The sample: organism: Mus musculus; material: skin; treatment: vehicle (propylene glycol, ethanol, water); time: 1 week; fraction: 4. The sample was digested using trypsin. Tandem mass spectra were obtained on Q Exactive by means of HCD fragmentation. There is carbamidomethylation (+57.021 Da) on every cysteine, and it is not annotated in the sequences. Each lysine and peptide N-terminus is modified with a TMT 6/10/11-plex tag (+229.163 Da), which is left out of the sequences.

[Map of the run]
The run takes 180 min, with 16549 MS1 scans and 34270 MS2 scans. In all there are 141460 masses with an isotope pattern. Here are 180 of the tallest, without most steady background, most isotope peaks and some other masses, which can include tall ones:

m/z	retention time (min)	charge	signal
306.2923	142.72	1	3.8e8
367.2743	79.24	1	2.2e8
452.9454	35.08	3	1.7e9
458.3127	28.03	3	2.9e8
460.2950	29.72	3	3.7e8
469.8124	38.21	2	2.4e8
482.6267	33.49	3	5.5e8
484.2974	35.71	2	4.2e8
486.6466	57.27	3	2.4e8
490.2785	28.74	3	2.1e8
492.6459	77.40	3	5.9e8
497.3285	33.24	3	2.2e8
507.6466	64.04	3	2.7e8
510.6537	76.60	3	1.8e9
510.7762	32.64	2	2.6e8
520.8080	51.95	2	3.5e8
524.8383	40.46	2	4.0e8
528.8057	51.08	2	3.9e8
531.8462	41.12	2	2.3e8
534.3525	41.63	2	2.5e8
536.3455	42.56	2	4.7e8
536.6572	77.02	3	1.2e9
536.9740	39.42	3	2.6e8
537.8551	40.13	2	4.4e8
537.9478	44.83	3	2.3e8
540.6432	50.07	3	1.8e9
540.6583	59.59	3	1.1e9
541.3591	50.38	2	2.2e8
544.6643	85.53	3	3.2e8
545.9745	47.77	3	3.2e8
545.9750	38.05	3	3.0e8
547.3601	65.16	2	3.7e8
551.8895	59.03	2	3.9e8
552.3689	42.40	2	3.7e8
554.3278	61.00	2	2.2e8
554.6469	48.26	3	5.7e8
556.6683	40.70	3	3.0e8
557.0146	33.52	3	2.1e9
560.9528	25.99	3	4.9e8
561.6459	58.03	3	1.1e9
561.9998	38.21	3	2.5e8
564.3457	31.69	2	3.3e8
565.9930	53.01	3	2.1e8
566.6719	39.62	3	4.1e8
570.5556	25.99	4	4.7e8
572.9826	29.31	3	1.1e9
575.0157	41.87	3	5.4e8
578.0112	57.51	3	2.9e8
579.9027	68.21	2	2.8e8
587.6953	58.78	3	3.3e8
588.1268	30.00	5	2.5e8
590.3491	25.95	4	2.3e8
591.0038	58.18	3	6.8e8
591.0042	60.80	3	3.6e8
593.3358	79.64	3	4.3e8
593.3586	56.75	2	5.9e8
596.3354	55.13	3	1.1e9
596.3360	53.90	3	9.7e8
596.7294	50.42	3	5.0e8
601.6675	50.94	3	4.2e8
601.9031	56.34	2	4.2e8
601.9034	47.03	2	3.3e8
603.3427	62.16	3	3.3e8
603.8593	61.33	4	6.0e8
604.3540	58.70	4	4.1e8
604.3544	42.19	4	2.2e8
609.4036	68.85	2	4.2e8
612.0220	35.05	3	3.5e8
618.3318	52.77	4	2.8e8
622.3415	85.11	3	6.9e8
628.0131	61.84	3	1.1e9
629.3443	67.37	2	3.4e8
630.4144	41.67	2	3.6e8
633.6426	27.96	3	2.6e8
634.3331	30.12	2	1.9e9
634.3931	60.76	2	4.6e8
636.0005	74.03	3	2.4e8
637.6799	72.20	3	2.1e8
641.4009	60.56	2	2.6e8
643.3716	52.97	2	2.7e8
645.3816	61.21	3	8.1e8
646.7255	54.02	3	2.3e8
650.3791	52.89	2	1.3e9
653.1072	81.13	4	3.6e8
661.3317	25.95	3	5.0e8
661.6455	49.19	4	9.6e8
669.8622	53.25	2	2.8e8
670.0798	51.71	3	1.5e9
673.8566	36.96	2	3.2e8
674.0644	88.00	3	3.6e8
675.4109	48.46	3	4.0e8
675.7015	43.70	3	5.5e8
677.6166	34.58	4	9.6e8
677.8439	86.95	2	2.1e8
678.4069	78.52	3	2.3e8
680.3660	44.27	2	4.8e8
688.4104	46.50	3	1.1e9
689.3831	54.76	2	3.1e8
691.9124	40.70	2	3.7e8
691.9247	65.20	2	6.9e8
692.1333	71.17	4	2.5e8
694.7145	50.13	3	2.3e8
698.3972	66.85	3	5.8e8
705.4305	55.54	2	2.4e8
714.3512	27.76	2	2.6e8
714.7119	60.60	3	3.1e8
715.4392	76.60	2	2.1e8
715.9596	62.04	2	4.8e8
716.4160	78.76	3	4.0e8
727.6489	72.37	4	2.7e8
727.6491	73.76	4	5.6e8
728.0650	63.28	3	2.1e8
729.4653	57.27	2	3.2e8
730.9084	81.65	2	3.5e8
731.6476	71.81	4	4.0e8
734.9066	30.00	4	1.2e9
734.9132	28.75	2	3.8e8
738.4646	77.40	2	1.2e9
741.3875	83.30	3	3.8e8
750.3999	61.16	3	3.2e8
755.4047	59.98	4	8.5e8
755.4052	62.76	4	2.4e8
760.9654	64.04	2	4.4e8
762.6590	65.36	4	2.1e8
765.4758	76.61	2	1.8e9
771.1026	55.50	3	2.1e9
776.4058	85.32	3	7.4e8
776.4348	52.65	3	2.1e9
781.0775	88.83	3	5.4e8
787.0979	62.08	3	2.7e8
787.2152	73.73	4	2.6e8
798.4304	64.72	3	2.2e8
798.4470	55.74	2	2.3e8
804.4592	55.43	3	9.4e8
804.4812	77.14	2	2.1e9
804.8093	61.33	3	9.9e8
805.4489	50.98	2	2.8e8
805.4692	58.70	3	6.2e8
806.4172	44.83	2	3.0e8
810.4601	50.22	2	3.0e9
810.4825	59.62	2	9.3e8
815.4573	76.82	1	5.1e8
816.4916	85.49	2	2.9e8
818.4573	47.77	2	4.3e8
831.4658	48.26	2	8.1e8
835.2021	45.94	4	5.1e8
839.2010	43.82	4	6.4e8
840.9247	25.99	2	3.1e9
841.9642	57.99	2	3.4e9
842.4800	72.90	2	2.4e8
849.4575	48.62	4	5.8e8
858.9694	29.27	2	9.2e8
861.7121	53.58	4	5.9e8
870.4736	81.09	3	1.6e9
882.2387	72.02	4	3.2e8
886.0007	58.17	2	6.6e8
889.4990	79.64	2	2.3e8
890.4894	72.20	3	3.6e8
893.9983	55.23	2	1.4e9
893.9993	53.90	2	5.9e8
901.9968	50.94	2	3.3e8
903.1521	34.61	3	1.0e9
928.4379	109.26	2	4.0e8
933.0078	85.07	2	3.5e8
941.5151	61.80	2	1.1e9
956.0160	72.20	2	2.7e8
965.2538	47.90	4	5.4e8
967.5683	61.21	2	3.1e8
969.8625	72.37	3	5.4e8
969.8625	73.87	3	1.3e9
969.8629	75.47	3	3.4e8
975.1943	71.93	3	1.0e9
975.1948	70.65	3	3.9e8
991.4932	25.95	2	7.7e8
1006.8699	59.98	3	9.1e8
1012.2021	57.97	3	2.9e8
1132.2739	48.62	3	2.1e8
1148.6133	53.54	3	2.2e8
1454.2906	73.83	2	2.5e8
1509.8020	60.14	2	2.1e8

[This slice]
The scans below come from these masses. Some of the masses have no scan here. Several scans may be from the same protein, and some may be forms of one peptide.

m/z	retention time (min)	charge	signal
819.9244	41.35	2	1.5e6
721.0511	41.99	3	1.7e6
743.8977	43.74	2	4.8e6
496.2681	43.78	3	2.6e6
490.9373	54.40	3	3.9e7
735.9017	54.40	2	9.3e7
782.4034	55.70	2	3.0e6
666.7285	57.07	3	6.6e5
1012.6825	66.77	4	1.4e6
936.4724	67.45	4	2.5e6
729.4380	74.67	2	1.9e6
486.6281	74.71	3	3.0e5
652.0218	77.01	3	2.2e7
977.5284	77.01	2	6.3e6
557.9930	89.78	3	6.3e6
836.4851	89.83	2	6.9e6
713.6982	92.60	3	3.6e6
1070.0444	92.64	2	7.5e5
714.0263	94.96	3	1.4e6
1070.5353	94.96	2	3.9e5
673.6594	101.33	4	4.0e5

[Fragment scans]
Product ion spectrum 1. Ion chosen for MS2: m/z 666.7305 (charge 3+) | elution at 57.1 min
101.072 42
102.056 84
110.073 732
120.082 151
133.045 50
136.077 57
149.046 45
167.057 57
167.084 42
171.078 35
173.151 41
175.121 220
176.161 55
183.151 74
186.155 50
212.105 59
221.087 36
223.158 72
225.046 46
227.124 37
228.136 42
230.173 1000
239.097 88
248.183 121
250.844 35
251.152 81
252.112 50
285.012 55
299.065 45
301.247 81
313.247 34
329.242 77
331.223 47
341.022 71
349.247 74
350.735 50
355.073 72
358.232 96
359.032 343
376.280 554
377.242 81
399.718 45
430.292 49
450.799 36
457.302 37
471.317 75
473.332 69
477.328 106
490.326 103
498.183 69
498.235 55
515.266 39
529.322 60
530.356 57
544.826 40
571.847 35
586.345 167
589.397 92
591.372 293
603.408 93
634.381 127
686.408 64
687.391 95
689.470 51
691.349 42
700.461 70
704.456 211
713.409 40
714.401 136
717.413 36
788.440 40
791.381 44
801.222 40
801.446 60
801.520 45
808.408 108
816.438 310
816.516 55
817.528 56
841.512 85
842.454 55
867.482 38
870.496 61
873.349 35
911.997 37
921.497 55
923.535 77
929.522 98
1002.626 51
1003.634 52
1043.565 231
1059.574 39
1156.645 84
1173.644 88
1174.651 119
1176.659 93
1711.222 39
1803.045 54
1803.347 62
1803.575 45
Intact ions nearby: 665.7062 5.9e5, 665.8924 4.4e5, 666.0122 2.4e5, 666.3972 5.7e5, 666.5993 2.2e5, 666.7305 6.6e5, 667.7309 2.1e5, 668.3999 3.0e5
ID: QLDTEINLHLNTK with an M+1 precursor, probability 0.90
Fragment ions:
ion	m/z
y1	376.280
y2	477.328
y3	591.372
y4	704.456
y5	841.512
b1	358.232
b2	471.317
b3	586.345
b4	687.391
b5	816.438
b6	929.522
b7	1043.565
b8	1156.645
a5	788.440
imm. Q	101.072
imm. E	102.056
imm. H	110.073
cleaved tag	230.173

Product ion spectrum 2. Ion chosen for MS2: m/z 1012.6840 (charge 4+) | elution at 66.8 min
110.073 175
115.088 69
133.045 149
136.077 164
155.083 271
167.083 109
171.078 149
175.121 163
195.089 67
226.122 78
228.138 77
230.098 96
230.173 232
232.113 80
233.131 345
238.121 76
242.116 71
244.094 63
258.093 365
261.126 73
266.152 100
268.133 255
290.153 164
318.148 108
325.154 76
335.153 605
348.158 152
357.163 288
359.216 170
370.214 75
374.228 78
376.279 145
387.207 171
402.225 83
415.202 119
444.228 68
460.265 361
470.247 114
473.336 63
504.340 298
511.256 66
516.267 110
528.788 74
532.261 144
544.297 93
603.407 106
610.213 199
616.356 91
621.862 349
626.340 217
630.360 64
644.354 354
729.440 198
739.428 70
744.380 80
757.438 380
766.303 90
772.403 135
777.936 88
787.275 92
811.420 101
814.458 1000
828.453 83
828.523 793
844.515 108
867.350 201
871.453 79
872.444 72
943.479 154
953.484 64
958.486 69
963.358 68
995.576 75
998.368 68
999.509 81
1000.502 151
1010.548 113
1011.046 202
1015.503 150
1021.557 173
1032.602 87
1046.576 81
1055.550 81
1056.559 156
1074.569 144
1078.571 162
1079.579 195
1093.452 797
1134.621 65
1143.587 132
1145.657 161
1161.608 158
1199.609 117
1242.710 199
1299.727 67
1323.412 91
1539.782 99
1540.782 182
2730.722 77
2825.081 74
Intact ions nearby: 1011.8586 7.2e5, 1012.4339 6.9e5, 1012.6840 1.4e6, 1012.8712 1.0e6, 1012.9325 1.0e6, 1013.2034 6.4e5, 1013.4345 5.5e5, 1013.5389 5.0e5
ID: ETPSLGPYSPCVLCTCN(deam)GHSETCDPETGVCDCR with an M+2 precursor, probability 0.85; or ETPSLGPYSPCVLCTCNGHSETCDPETGVCDCR with an M+3 precursor, probability 0.05
The 1 Da shift has two readings: isotope or deamidation.
Fragment ions for the first candidate:
ion	m/z
y1	175.121
y2	335.153
y4	610.213
y6	766.303
y7	867.350
y9	1093.452
b1	359.216
b2	460.265
b4	644.354
b5	757.438
b6	814.458
b8	1074.569
b9	1161.608
b4-H2O	626.340
b5-H2O	739.428
b8-H2O	1056.559
a4	616.356
a5	729.440
a8	1046.576
internal GPY	318.148
internal PYS	348.158
internal PCV	357.163
internal PCVL	470.247
imm. H	110.073
imm. C(cam)	133.045
imm. Y	136.077
cleaved tag	230.173

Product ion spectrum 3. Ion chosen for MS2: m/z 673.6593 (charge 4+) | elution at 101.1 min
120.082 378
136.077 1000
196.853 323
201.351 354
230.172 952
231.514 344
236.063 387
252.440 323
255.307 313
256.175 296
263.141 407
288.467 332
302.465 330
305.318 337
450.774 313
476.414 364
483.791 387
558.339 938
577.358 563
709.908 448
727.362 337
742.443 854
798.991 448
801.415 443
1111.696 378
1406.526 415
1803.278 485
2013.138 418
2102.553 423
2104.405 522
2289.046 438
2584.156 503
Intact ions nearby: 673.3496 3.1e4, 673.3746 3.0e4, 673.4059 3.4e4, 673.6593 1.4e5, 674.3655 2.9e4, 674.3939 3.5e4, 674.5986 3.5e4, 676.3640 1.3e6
ID: LWNKDPLTGILYQINSK with an M+1 precursor, probability 0.60; or other, probability 0.40
Fragment ions:
ion	m/z
y3	577.358
b5++	558.339
b9++	742.443
b10++	798.991
imm. Y	136.077
cleaved tag	230.172

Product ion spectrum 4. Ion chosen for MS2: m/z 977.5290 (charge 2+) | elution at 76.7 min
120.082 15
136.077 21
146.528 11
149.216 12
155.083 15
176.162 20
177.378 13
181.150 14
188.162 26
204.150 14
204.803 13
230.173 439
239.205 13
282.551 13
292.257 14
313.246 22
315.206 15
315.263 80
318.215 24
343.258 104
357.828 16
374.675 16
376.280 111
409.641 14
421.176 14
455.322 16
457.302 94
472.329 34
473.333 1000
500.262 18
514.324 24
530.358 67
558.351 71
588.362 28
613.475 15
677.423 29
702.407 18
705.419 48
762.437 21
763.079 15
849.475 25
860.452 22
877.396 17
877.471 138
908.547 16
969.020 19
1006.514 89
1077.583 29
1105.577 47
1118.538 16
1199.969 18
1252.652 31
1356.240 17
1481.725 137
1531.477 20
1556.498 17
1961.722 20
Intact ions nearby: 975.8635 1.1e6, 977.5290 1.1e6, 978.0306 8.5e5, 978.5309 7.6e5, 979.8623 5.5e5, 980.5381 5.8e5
ID: LNTFGDEVFNDPK, probability 0.99
Fragment ions:
ion	m/z
y1	376.280
y2	473.333
y3	588.362
y4	702.407
y5	849.475
y7	1077.583
b1	343.258
b2	457.302
b3	558.351
b4	705.419
b5	762.437
b6	877.471
b7	1006.514
b8	1105.577
b9	1252.652
b11	1481.725
y2-H2O	455.322
b6-NH3	860.452
a1	315.263
a3	530.358
a4	677.423
parent-NH3++	969.020
internal TFGD	421.176
imm. F	120.082
cleaved tag	230.173

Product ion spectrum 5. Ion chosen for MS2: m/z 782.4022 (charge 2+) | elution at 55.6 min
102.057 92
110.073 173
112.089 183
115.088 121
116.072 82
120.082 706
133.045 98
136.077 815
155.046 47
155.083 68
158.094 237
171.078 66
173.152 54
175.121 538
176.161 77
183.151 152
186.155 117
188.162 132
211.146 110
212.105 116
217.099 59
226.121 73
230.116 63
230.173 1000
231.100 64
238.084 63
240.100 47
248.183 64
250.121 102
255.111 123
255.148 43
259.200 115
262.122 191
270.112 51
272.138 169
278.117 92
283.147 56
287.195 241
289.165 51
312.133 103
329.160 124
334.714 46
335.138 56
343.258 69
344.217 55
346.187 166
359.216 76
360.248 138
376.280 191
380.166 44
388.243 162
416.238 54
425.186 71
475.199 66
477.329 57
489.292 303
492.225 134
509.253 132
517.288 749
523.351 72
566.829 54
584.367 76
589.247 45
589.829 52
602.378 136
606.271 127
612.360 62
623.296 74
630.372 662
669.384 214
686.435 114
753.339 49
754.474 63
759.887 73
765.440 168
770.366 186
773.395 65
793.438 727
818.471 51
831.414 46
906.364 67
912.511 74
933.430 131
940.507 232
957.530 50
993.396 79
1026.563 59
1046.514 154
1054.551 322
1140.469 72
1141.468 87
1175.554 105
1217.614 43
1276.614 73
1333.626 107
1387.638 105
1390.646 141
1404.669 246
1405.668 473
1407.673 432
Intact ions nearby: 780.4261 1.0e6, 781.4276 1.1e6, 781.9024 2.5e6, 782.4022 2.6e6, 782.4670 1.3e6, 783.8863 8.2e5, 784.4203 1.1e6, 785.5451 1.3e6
ID: GTELYFNYGNR with an M+1 precursor, probability 0.99
Fragment ions:
ion	m/z
y1	175.121
y2	289.165
y3	346.187
y4	509.253
y5	623.296
y6	770.366
y7	933.430
y8	1046.514
y9	1175.554
y10	1276.614
b1	287.195
b2	388.243
b3	517.288
b4	630.372
b5	793.438
b6	940.507
b7	1054.551
b8	1217.614
y1-NH3	158.094
y2-NH3	272.138
y3-NH3	329.160
y4-NH3	492.225
y5-NH3	606.271
y6-NH3	753.339
b4-H2O	612.360
a1	259.200
a2	360.248
a3	489.292
a4	602.378
a5	765.440
a6	912.511
a7	1026.563
parent-NH3++	773.395
internal TE	231.100
internal NY-CO	250.121
internal FN	262.122
internal NY	278.117
internal NYG	335.138
internal YFN	425.186
imm. E	102.057
imm. R-NH3	112.089
imm. F	120.082
imm. Y	136.077
cleaved tag	230.173

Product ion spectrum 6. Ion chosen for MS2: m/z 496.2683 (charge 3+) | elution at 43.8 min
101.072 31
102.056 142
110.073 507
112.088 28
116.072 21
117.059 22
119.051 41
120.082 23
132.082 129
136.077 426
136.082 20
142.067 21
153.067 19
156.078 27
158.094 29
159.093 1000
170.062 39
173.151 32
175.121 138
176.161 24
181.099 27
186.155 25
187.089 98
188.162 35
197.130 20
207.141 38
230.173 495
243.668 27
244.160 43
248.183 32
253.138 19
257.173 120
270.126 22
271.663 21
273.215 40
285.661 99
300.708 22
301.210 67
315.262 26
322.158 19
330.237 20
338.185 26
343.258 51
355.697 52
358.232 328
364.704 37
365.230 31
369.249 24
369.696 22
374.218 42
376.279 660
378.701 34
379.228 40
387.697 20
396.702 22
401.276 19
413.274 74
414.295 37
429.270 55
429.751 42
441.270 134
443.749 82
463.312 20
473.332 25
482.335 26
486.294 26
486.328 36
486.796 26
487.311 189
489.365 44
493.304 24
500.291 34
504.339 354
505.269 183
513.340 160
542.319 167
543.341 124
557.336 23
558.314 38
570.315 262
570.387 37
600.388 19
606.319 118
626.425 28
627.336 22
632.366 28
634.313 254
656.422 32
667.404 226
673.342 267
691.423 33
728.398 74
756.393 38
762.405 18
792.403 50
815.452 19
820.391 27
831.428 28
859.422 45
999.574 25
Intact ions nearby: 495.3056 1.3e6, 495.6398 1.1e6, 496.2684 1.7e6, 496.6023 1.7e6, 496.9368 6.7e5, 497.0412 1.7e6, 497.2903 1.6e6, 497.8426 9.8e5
ID: AGM(ox)EWYQK, probability 0.99
Fragment ions:
ion	m/z
y1	376.279
y2	504.339
y3	667.404
b1	301.210
b2	358.232
b3	505.269
b4	634.313
b5	820.391
y2-H2O	486.328
y2-NH3	487.311
y2-NH3++	244.160
b3-CH4SO	441.270
b4-CH4SO	570.315
b5-CH4SO	756.393
a1	273.215
a2	330.237
a4	606.319
a5	792.403
imm. Q	101.072
imm. E	102.056
imm. Y	136.077
imm. W	159.093
cleaved tag	230.173

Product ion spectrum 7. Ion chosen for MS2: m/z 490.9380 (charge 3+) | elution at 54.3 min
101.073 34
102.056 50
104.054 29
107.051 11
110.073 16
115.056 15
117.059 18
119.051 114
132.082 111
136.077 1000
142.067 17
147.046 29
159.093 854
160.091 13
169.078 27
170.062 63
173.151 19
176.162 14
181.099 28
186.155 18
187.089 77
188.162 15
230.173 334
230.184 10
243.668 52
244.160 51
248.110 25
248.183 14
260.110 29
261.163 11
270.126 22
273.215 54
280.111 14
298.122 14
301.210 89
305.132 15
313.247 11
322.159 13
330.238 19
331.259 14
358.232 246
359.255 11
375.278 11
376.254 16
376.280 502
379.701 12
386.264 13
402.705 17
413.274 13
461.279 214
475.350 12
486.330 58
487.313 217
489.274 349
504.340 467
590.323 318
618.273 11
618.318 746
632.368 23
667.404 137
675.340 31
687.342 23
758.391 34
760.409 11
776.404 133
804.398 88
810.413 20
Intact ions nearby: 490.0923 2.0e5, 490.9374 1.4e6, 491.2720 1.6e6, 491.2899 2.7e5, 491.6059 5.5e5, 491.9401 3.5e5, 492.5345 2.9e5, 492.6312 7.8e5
Against scan 6, the neutral mass is about 15.99 Da lighter. The peaks in common include scan 6's b1, b2, y1, y2 and y3. Shifted by that mass: scan 6's b3 to 489.274, b4 to 618.318, b5 to 804.398.
ID: AGMEWYQK, probability 0.99
Fragment ions:
ion	m/z
y1	376.280
y2	504.340
y3	667.404
b1	301.210
b2	358.232
b3	489.274
b4	618.318
b5	804.398
y1-NH3	359.255
y2-H2O	486.330
y2-NH3	487.313
y2-NH3++	244.160
a1	273.215
a2	330.238
a3	461.279
a4	590.323
a5	776.404
imm. Q	101.073
imm. E	102.056
imm. M	104.054
imm. Y	136.077
imm. W	159.093
cleaved tag	230.173

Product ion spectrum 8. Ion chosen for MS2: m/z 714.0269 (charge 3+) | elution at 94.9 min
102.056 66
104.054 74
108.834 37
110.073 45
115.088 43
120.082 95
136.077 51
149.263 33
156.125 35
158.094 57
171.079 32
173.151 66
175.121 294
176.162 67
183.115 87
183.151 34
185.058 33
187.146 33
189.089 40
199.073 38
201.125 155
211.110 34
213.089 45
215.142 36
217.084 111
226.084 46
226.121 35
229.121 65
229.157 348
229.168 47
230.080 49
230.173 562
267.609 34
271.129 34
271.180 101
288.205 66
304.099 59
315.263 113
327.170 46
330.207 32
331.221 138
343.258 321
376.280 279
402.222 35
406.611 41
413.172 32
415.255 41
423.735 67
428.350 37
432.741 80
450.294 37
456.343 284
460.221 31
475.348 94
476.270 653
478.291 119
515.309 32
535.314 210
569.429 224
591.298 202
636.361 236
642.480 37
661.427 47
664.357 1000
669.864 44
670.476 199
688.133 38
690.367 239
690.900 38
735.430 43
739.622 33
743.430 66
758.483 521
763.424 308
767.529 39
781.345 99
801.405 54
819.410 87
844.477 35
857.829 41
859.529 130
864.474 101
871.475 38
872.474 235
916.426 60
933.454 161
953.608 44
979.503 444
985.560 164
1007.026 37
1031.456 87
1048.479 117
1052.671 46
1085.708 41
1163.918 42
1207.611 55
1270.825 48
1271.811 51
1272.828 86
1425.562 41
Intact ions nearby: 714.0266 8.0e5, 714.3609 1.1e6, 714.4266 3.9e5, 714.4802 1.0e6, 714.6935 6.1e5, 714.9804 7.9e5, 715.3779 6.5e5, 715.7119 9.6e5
ID: TFGEVTDLDNEVN(deam)GMLR, probability 0.99
Fragment ions:
ion	m/z
y1	175.121
y2	288.205
y4	476.270
y5	591.298
y6	690.367
y7	819.410
y8	933.454
y9	1048.479
b1	331.221
b2	478.291
b3	535.314
b4	664.357
b5	763.424
b6	864.474
b7	979.503
b9	1207.611
y1-NH3	158.094
y2-NH3	271.180
y3-NH3	402.222
y7-H2O	801.405
y8-NH3	916.426
y9-NH3	1031.456
a2	450.294
a4	636.361
a5	735.430
internal VT-H2O	183.115
internal TD-CO	189.089
internal TD-H2O	199.073
internal VT	201.125
internal EV-H2O	211.110
internal TD	217.084
internal EV	229.121
internal DN	230.080
internal N(deam)GM	304.099
imm. E	102.056
imm. M	104.054
imm. F	120.082
cleaved tag	230.173

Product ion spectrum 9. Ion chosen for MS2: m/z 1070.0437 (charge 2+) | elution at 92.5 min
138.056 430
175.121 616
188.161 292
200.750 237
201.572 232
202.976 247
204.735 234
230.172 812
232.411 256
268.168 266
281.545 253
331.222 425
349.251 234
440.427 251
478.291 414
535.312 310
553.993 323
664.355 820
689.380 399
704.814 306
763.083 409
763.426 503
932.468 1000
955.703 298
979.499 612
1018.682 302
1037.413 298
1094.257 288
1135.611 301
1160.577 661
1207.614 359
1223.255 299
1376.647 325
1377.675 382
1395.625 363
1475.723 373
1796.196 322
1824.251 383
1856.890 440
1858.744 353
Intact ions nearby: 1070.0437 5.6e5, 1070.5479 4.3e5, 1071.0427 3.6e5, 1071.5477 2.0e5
Compared with scan 8, this peptide measures about 0.99 Da lighter. The peaks in common include that scan's b1, b2, b3, b4, b5, b7, b9 and y1. Shifted by that mass: scan 8's y6 to 689.380, y8 to 932.468.
ID: TFGEVTDLDNEVNGMLR, probability 0.99
Fragment ions:
ion	m/z
y1	175.121
y6	689.380
y8	932.468
y10	1160.577
y12	1376.647
y13	1475.723
b1	331.222
b2	478.291
b3	535.312
b4	664.355
b5	763.426
b7	979.499
b9	1207.614
cleaved tag	230.172

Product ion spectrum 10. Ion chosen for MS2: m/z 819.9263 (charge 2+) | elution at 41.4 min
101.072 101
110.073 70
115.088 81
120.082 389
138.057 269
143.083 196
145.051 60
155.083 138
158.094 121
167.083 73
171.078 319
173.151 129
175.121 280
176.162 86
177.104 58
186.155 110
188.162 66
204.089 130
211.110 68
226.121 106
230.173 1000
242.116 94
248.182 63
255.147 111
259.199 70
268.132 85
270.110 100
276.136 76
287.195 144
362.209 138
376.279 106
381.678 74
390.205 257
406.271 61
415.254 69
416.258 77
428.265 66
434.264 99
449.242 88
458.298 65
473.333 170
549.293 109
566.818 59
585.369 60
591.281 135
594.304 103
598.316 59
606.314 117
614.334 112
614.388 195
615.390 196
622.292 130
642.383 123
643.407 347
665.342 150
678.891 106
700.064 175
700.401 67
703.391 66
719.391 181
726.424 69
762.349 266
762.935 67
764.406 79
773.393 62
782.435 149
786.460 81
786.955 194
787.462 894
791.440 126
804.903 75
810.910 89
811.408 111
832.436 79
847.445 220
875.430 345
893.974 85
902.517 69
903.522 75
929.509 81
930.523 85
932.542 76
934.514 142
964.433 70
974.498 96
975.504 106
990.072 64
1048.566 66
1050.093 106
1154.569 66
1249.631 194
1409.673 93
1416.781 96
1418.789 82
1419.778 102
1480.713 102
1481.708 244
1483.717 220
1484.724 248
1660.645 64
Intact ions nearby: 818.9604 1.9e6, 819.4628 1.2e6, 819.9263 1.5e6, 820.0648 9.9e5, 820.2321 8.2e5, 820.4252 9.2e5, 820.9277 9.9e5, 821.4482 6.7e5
ID: CSNNGLVAGFQSR, probability 0.99
Fragment ions:
ion	m/z
y1	175.121
y5	594.304
y6	665.342
y7	764.406
y9	934.514
y10	1048.566
b1	390.205
b3	591.281
b5	762.349
b6	875.430
b7	974.498
b10	1249.631
y1-NH3	158.094
a1	362.209
a2	449.242
parent-H2O++	810.910
parent-NH3++	811.408
internal AGF	276.136
imm. Q	101.072
imm. F	120.082
cleaved tag	230.173
b7 isotope	975.504

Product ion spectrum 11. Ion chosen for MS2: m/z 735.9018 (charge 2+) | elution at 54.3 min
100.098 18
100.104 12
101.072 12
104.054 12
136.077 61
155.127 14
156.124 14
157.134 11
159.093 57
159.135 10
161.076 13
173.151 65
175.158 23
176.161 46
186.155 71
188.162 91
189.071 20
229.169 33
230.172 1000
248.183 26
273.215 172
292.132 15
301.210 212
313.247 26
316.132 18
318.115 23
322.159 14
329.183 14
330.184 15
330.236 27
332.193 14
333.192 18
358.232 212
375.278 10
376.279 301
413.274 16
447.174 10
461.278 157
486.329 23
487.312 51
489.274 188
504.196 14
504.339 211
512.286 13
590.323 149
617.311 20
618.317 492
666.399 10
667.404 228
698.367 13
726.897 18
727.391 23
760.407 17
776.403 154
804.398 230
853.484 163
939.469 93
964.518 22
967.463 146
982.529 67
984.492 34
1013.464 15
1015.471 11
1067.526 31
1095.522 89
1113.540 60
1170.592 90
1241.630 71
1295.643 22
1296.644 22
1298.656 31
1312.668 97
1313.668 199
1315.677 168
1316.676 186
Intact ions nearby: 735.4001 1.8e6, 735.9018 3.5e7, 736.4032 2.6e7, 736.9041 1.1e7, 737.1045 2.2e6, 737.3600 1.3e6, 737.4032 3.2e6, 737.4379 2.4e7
The same neutral mass as scan 7, at another charge and at about the same time. Recurring here: scan 7's b1, b2, b3, b4, b5, y1, y2 and y3.
ID: AGMEWYQK, probability 0.99
Fragment ions:
ion	m/z
y1	376.279
y2	504.339
y3	667.404
y4	853.484
y5	982.529
y7	1170.592
b1	301.210
b2	358.232
b3	489.274
b4	618.317
b5	804.398
b6	967.463
b7	1095.522
y2-H2O	486.329
y2-NH3	487.312
y5-H2O	964.518
a1	273.215
a2	330.236
a3	461.278
a4	590.323
a5	776.403
a6	939.469
a7	1067.526
parent-H2O++	726.897
parent-NH3++	727.391
internal GM-CO	161.076
internal GM	189.071
internal YQ	292.132
internal EW	316.132
internal GME	318.115
internal MEW	447.174
internal GMEW	504.196
imm. Q	101.072
imm. M	104.054
imm. Y	136.077
imm. W	159.093
cleaved tag	230.172

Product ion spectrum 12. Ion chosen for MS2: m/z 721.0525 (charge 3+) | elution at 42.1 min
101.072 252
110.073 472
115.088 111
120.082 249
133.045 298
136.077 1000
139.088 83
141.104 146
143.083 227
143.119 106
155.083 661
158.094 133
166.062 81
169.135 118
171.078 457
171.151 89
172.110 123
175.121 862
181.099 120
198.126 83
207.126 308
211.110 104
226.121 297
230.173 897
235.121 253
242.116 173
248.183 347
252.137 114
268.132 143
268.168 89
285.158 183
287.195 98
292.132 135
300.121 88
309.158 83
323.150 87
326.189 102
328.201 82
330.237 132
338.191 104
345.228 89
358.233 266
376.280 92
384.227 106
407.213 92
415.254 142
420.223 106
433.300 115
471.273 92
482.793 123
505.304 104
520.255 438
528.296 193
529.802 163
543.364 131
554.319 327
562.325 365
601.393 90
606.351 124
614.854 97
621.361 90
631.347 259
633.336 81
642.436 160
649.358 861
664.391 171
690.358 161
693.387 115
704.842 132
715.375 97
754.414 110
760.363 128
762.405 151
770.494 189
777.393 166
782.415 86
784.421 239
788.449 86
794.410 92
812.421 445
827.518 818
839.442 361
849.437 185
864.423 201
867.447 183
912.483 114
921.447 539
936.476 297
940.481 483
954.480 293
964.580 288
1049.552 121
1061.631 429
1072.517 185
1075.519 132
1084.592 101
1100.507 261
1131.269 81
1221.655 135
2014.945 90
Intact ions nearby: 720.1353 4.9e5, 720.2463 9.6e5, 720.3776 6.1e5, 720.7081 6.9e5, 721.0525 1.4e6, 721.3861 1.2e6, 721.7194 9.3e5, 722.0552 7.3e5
ID: QGFSYQCPHGQVVVAVR, probability 0.99
Fragment ions:
ion	m/z
y1	175.121
y3	345.228
y5	543.364
y6	642.436
y7	770.494
y8	827.518
y9	964.580
y9++	482.793
y10	1061.631
y11	1221.655
b1	358.233
b2	415.254
b3	562.325
b4	649.358
b5	812.421
b6	940.481
b7	1100.507
b11++	760.363
y1-NH3	158.094
y3-NH3	328.201
b4-H2O	631.347
b5-H2O	794.410
a1	330.237
a4	621.361
a6	912.483
a7	1072.517
parent-NH3+++	715.375
internal GQV	285.158
internal GFS	292.132
internal HGQ	323.150
internal GQVV	384.227
imm. Q	101.072
imm. H	110.073
imm. F	120.082
imm. C(cam)	133.045
imm. Y	136.077
cleaved tag	230.173

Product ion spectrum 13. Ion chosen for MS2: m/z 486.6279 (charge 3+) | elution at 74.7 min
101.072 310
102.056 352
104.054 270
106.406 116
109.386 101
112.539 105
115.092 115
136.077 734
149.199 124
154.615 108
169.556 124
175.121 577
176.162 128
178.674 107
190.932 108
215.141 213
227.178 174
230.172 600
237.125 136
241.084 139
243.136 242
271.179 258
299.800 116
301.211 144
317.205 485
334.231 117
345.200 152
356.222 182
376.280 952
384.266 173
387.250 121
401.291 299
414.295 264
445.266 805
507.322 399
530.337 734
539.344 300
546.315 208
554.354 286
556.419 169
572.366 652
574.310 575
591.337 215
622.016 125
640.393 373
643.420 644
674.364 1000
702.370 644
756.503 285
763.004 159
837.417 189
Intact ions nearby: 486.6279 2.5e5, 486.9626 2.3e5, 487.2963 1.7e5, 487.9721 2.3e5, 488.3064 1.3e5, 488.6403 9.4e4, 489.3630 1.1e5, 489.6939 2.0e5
ID: SQEQILEILR, probability 0.99
Fragment ions:
ion	m/z
y1	175.121
y3	401.291
y4	530.337
y5	643.420
y6	756.503
b1	317.205
b2	445.266
b3	574.310
b4	702.370
y2-NH3	271.179
y3-NH3	384.266
a3	546.315
internal ILE	356.222
imm. Q	101.072
imm. E	102.056
cleaved tag	230.172

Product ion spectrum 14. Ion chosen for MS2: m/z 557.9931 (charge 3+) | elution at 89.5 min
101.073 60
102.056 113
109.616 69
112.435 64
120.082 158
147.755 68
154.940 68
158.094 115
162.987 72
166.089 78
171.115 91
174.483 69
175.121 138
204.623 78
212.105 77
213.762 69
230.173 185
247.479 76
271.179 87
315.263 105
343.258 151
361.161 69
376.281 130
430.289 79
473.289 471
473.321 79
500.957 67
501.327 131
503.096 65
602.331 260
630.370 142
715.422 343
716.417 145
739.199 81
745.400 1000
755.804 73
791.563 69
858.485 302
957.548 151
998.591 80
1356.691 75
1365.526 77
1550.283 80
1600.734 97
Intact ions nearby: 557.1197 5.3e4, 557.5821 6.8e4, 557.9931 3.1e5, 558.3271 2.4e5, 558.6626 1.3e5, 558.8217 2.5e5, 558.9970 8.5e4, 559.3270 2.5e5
ID: LSAEDLVLEGAGLR, probability 0.99
Fragment ions:
ion	m/z
y1	175.121
y5	473.289
y6	602.331
y7	715.422
b1	343.258
b2	430.289
b3	501.327
b4	630.370
b5	745.400
b6	858.485
b7	957.548
y1-NH3	158.094
y2-NH3	271.179
a1	315.263
internal GL	171.115
imm. E	102.056
cleaved tag	230.173

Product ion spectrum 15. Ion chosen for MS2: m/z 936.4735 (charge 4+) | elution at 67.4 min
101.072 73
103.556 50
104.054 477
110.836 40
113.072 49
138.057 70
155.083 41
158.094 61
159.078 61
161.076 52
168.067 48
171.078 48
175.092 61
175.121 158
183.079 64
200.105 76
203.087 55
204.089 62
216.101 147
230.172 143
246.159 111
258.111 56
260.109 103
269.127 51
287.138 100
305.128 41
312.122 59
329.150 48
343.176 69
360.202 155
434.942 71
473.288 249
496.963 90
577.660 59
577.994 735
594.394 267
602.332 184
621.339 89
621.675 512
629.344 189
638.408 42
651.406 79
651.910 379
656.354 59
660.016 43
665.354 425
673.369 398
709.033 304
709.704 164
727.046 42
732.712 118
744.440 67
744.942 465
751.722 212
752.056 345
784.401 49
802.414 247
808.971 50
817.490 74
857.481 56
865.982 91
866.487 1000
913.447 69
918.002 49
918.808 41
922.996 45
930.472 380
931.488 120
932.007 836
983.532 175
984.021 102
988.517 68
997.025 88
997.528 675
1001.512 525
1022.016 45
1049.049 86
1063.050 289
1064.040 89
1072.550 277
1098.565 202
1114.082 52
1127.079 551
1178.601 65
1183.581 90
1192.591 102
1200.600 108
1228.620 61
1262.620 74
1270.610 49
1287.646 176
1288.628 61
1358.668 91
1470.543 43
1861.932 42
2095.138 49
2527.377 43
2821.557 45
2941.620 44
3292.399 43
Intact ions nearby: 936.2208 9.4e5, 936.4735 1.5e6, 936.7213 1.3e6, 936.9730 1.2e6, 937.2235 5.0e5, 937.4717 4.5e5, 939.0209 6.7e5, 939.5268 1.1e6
ID: KKQDDADQDMMMAGMASQAAQEAELNAR with an M+1 precursor, probability 0.99
Fragment ions:
ion	m/z
y1	175.121
y2	246.159
y3	360.202
y4	473.288
y5	602.332
y6	673.369
y7	802.414
y8	930.472
y9	1001.512
y10	1072.550
y11	1200.600
y12	1287.646
y13	1358.668
b4++	594.394
b5++	651.910
b5+++	434.942
b7++	744.942
b7+++	496.963
b8++	808.971
b9++	866.487
b9+++	577.994
b10++	932.007
b10+++	621.675
b11++	997.528
b11+++	665.354
b12++	1063.050
b12+++	709.033
b13++	1098.565
b13+++	732.712
b14++	1127.079
b14+++	751.722
b15++	1192.591
y1-NH3	158.094
y3-NH3	343.176
y7-H2O	784.401
y8-NH3	913.447
y11-NH3	1183.581
y12-NH3	1270.610
b9-H2O++	857.481
b10-H2O++	922.996
b11-H2O++	988.517
b17-H2O++	1262.620
internal AS	159.078
internal MA-CO	175.092
internal QA	200.105
internal MA	203.087
internal SQ	216.101
internal QE	258.111
internal MAG	260.109
internal ASQ-H2O	269.127
internal ASQ	287.138
internal AQE	329.150
imm. Q	101.072
imm. M	104.054
cleaved tag	230.172
b14+++ isotope	752.056

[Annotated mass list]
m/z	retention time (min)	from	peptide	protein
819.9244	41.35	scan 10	CSNNGLVAGFQSR	Dpt
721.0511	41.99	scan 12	QGFSYQCPHGQVVVAVR	Dpt
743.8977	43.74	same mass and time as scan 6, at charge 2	AGM(ox)EWYQK	Dpt
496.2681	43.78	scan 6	AGM(ox)EWYQK	Dpt
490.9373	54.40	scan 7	AGMEWYQK	Dpt
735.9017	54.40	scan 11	AGMEWYQK	Dpt
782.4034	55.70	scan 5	GTELYFNYGNR with an M+1 precursor	Mrc1
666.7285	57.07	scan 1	QLDTEINLHLNTK with an M+1 precursor	Tpr
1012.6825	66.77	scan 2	ETPSLGPYSPCVLCTCN(deam)GHSETCDPETGVCDCR with an M+2 precursor	Lamc1
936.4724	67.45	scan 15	KKQDDADQDMMMAGMASQAAQEAELNAR with an M+1 precursor	a variant or close relative of Lamc1
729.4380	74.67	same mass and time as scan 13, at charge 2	SQEQILEILR	Tpr
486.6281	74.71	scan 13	SQEQILEILR	Tpr
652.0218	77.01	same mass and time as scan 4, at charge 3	LNTFGDEVFNDPK	a variant or close relative of Lamc1
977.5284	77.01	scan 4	LNTFGDEVFNDPK	a variant or close relative of Lamc1
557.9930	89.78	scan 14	LSAEDLVLEGAGLR	Lamc1
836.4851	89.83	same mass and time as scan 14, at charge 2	LSAEDLVLEGAGLR	Lamc1
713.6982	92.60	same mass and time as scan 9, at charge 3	TFGEVTDLDNEVNGMLR	Lamc1
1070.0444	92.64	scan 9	TFGEVTDLDNEVNGMLR	Lamc1
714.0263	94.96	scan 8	TFGEVTDLDNEVN(deam)GMLR	Lamc1
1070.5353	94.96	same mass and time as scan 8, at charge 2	TFGEVTDLDNEVN(deam)GMLR	Lamc1
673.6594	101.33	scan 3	LWNKDPLTGILYQINSK with an M+1 precursor (uncertain)	Mrc1, if the peptide is right

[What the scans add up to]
- Scans 1 and 13: 2 peptides of Nucleoprotein TPR (Tpr, F6ZDS4, Mus musculus). These scans cover residues 953-965 and 1266-1275 of its 2431 residues.
- Scans 2, 4, 8, 9, 14 and 15: 5 peptides of Laminin subunit gamma-1 (Lamc1, P02468, Mus musculus) or of its close relatives.
- Scans 6, 7, 10, 11 and 12: 3 peptides of Dermatopontin (Dpt, Q9QZZ6, Mus musculus). These scans cover residues 44-60 and 98-118 of its 201 residues.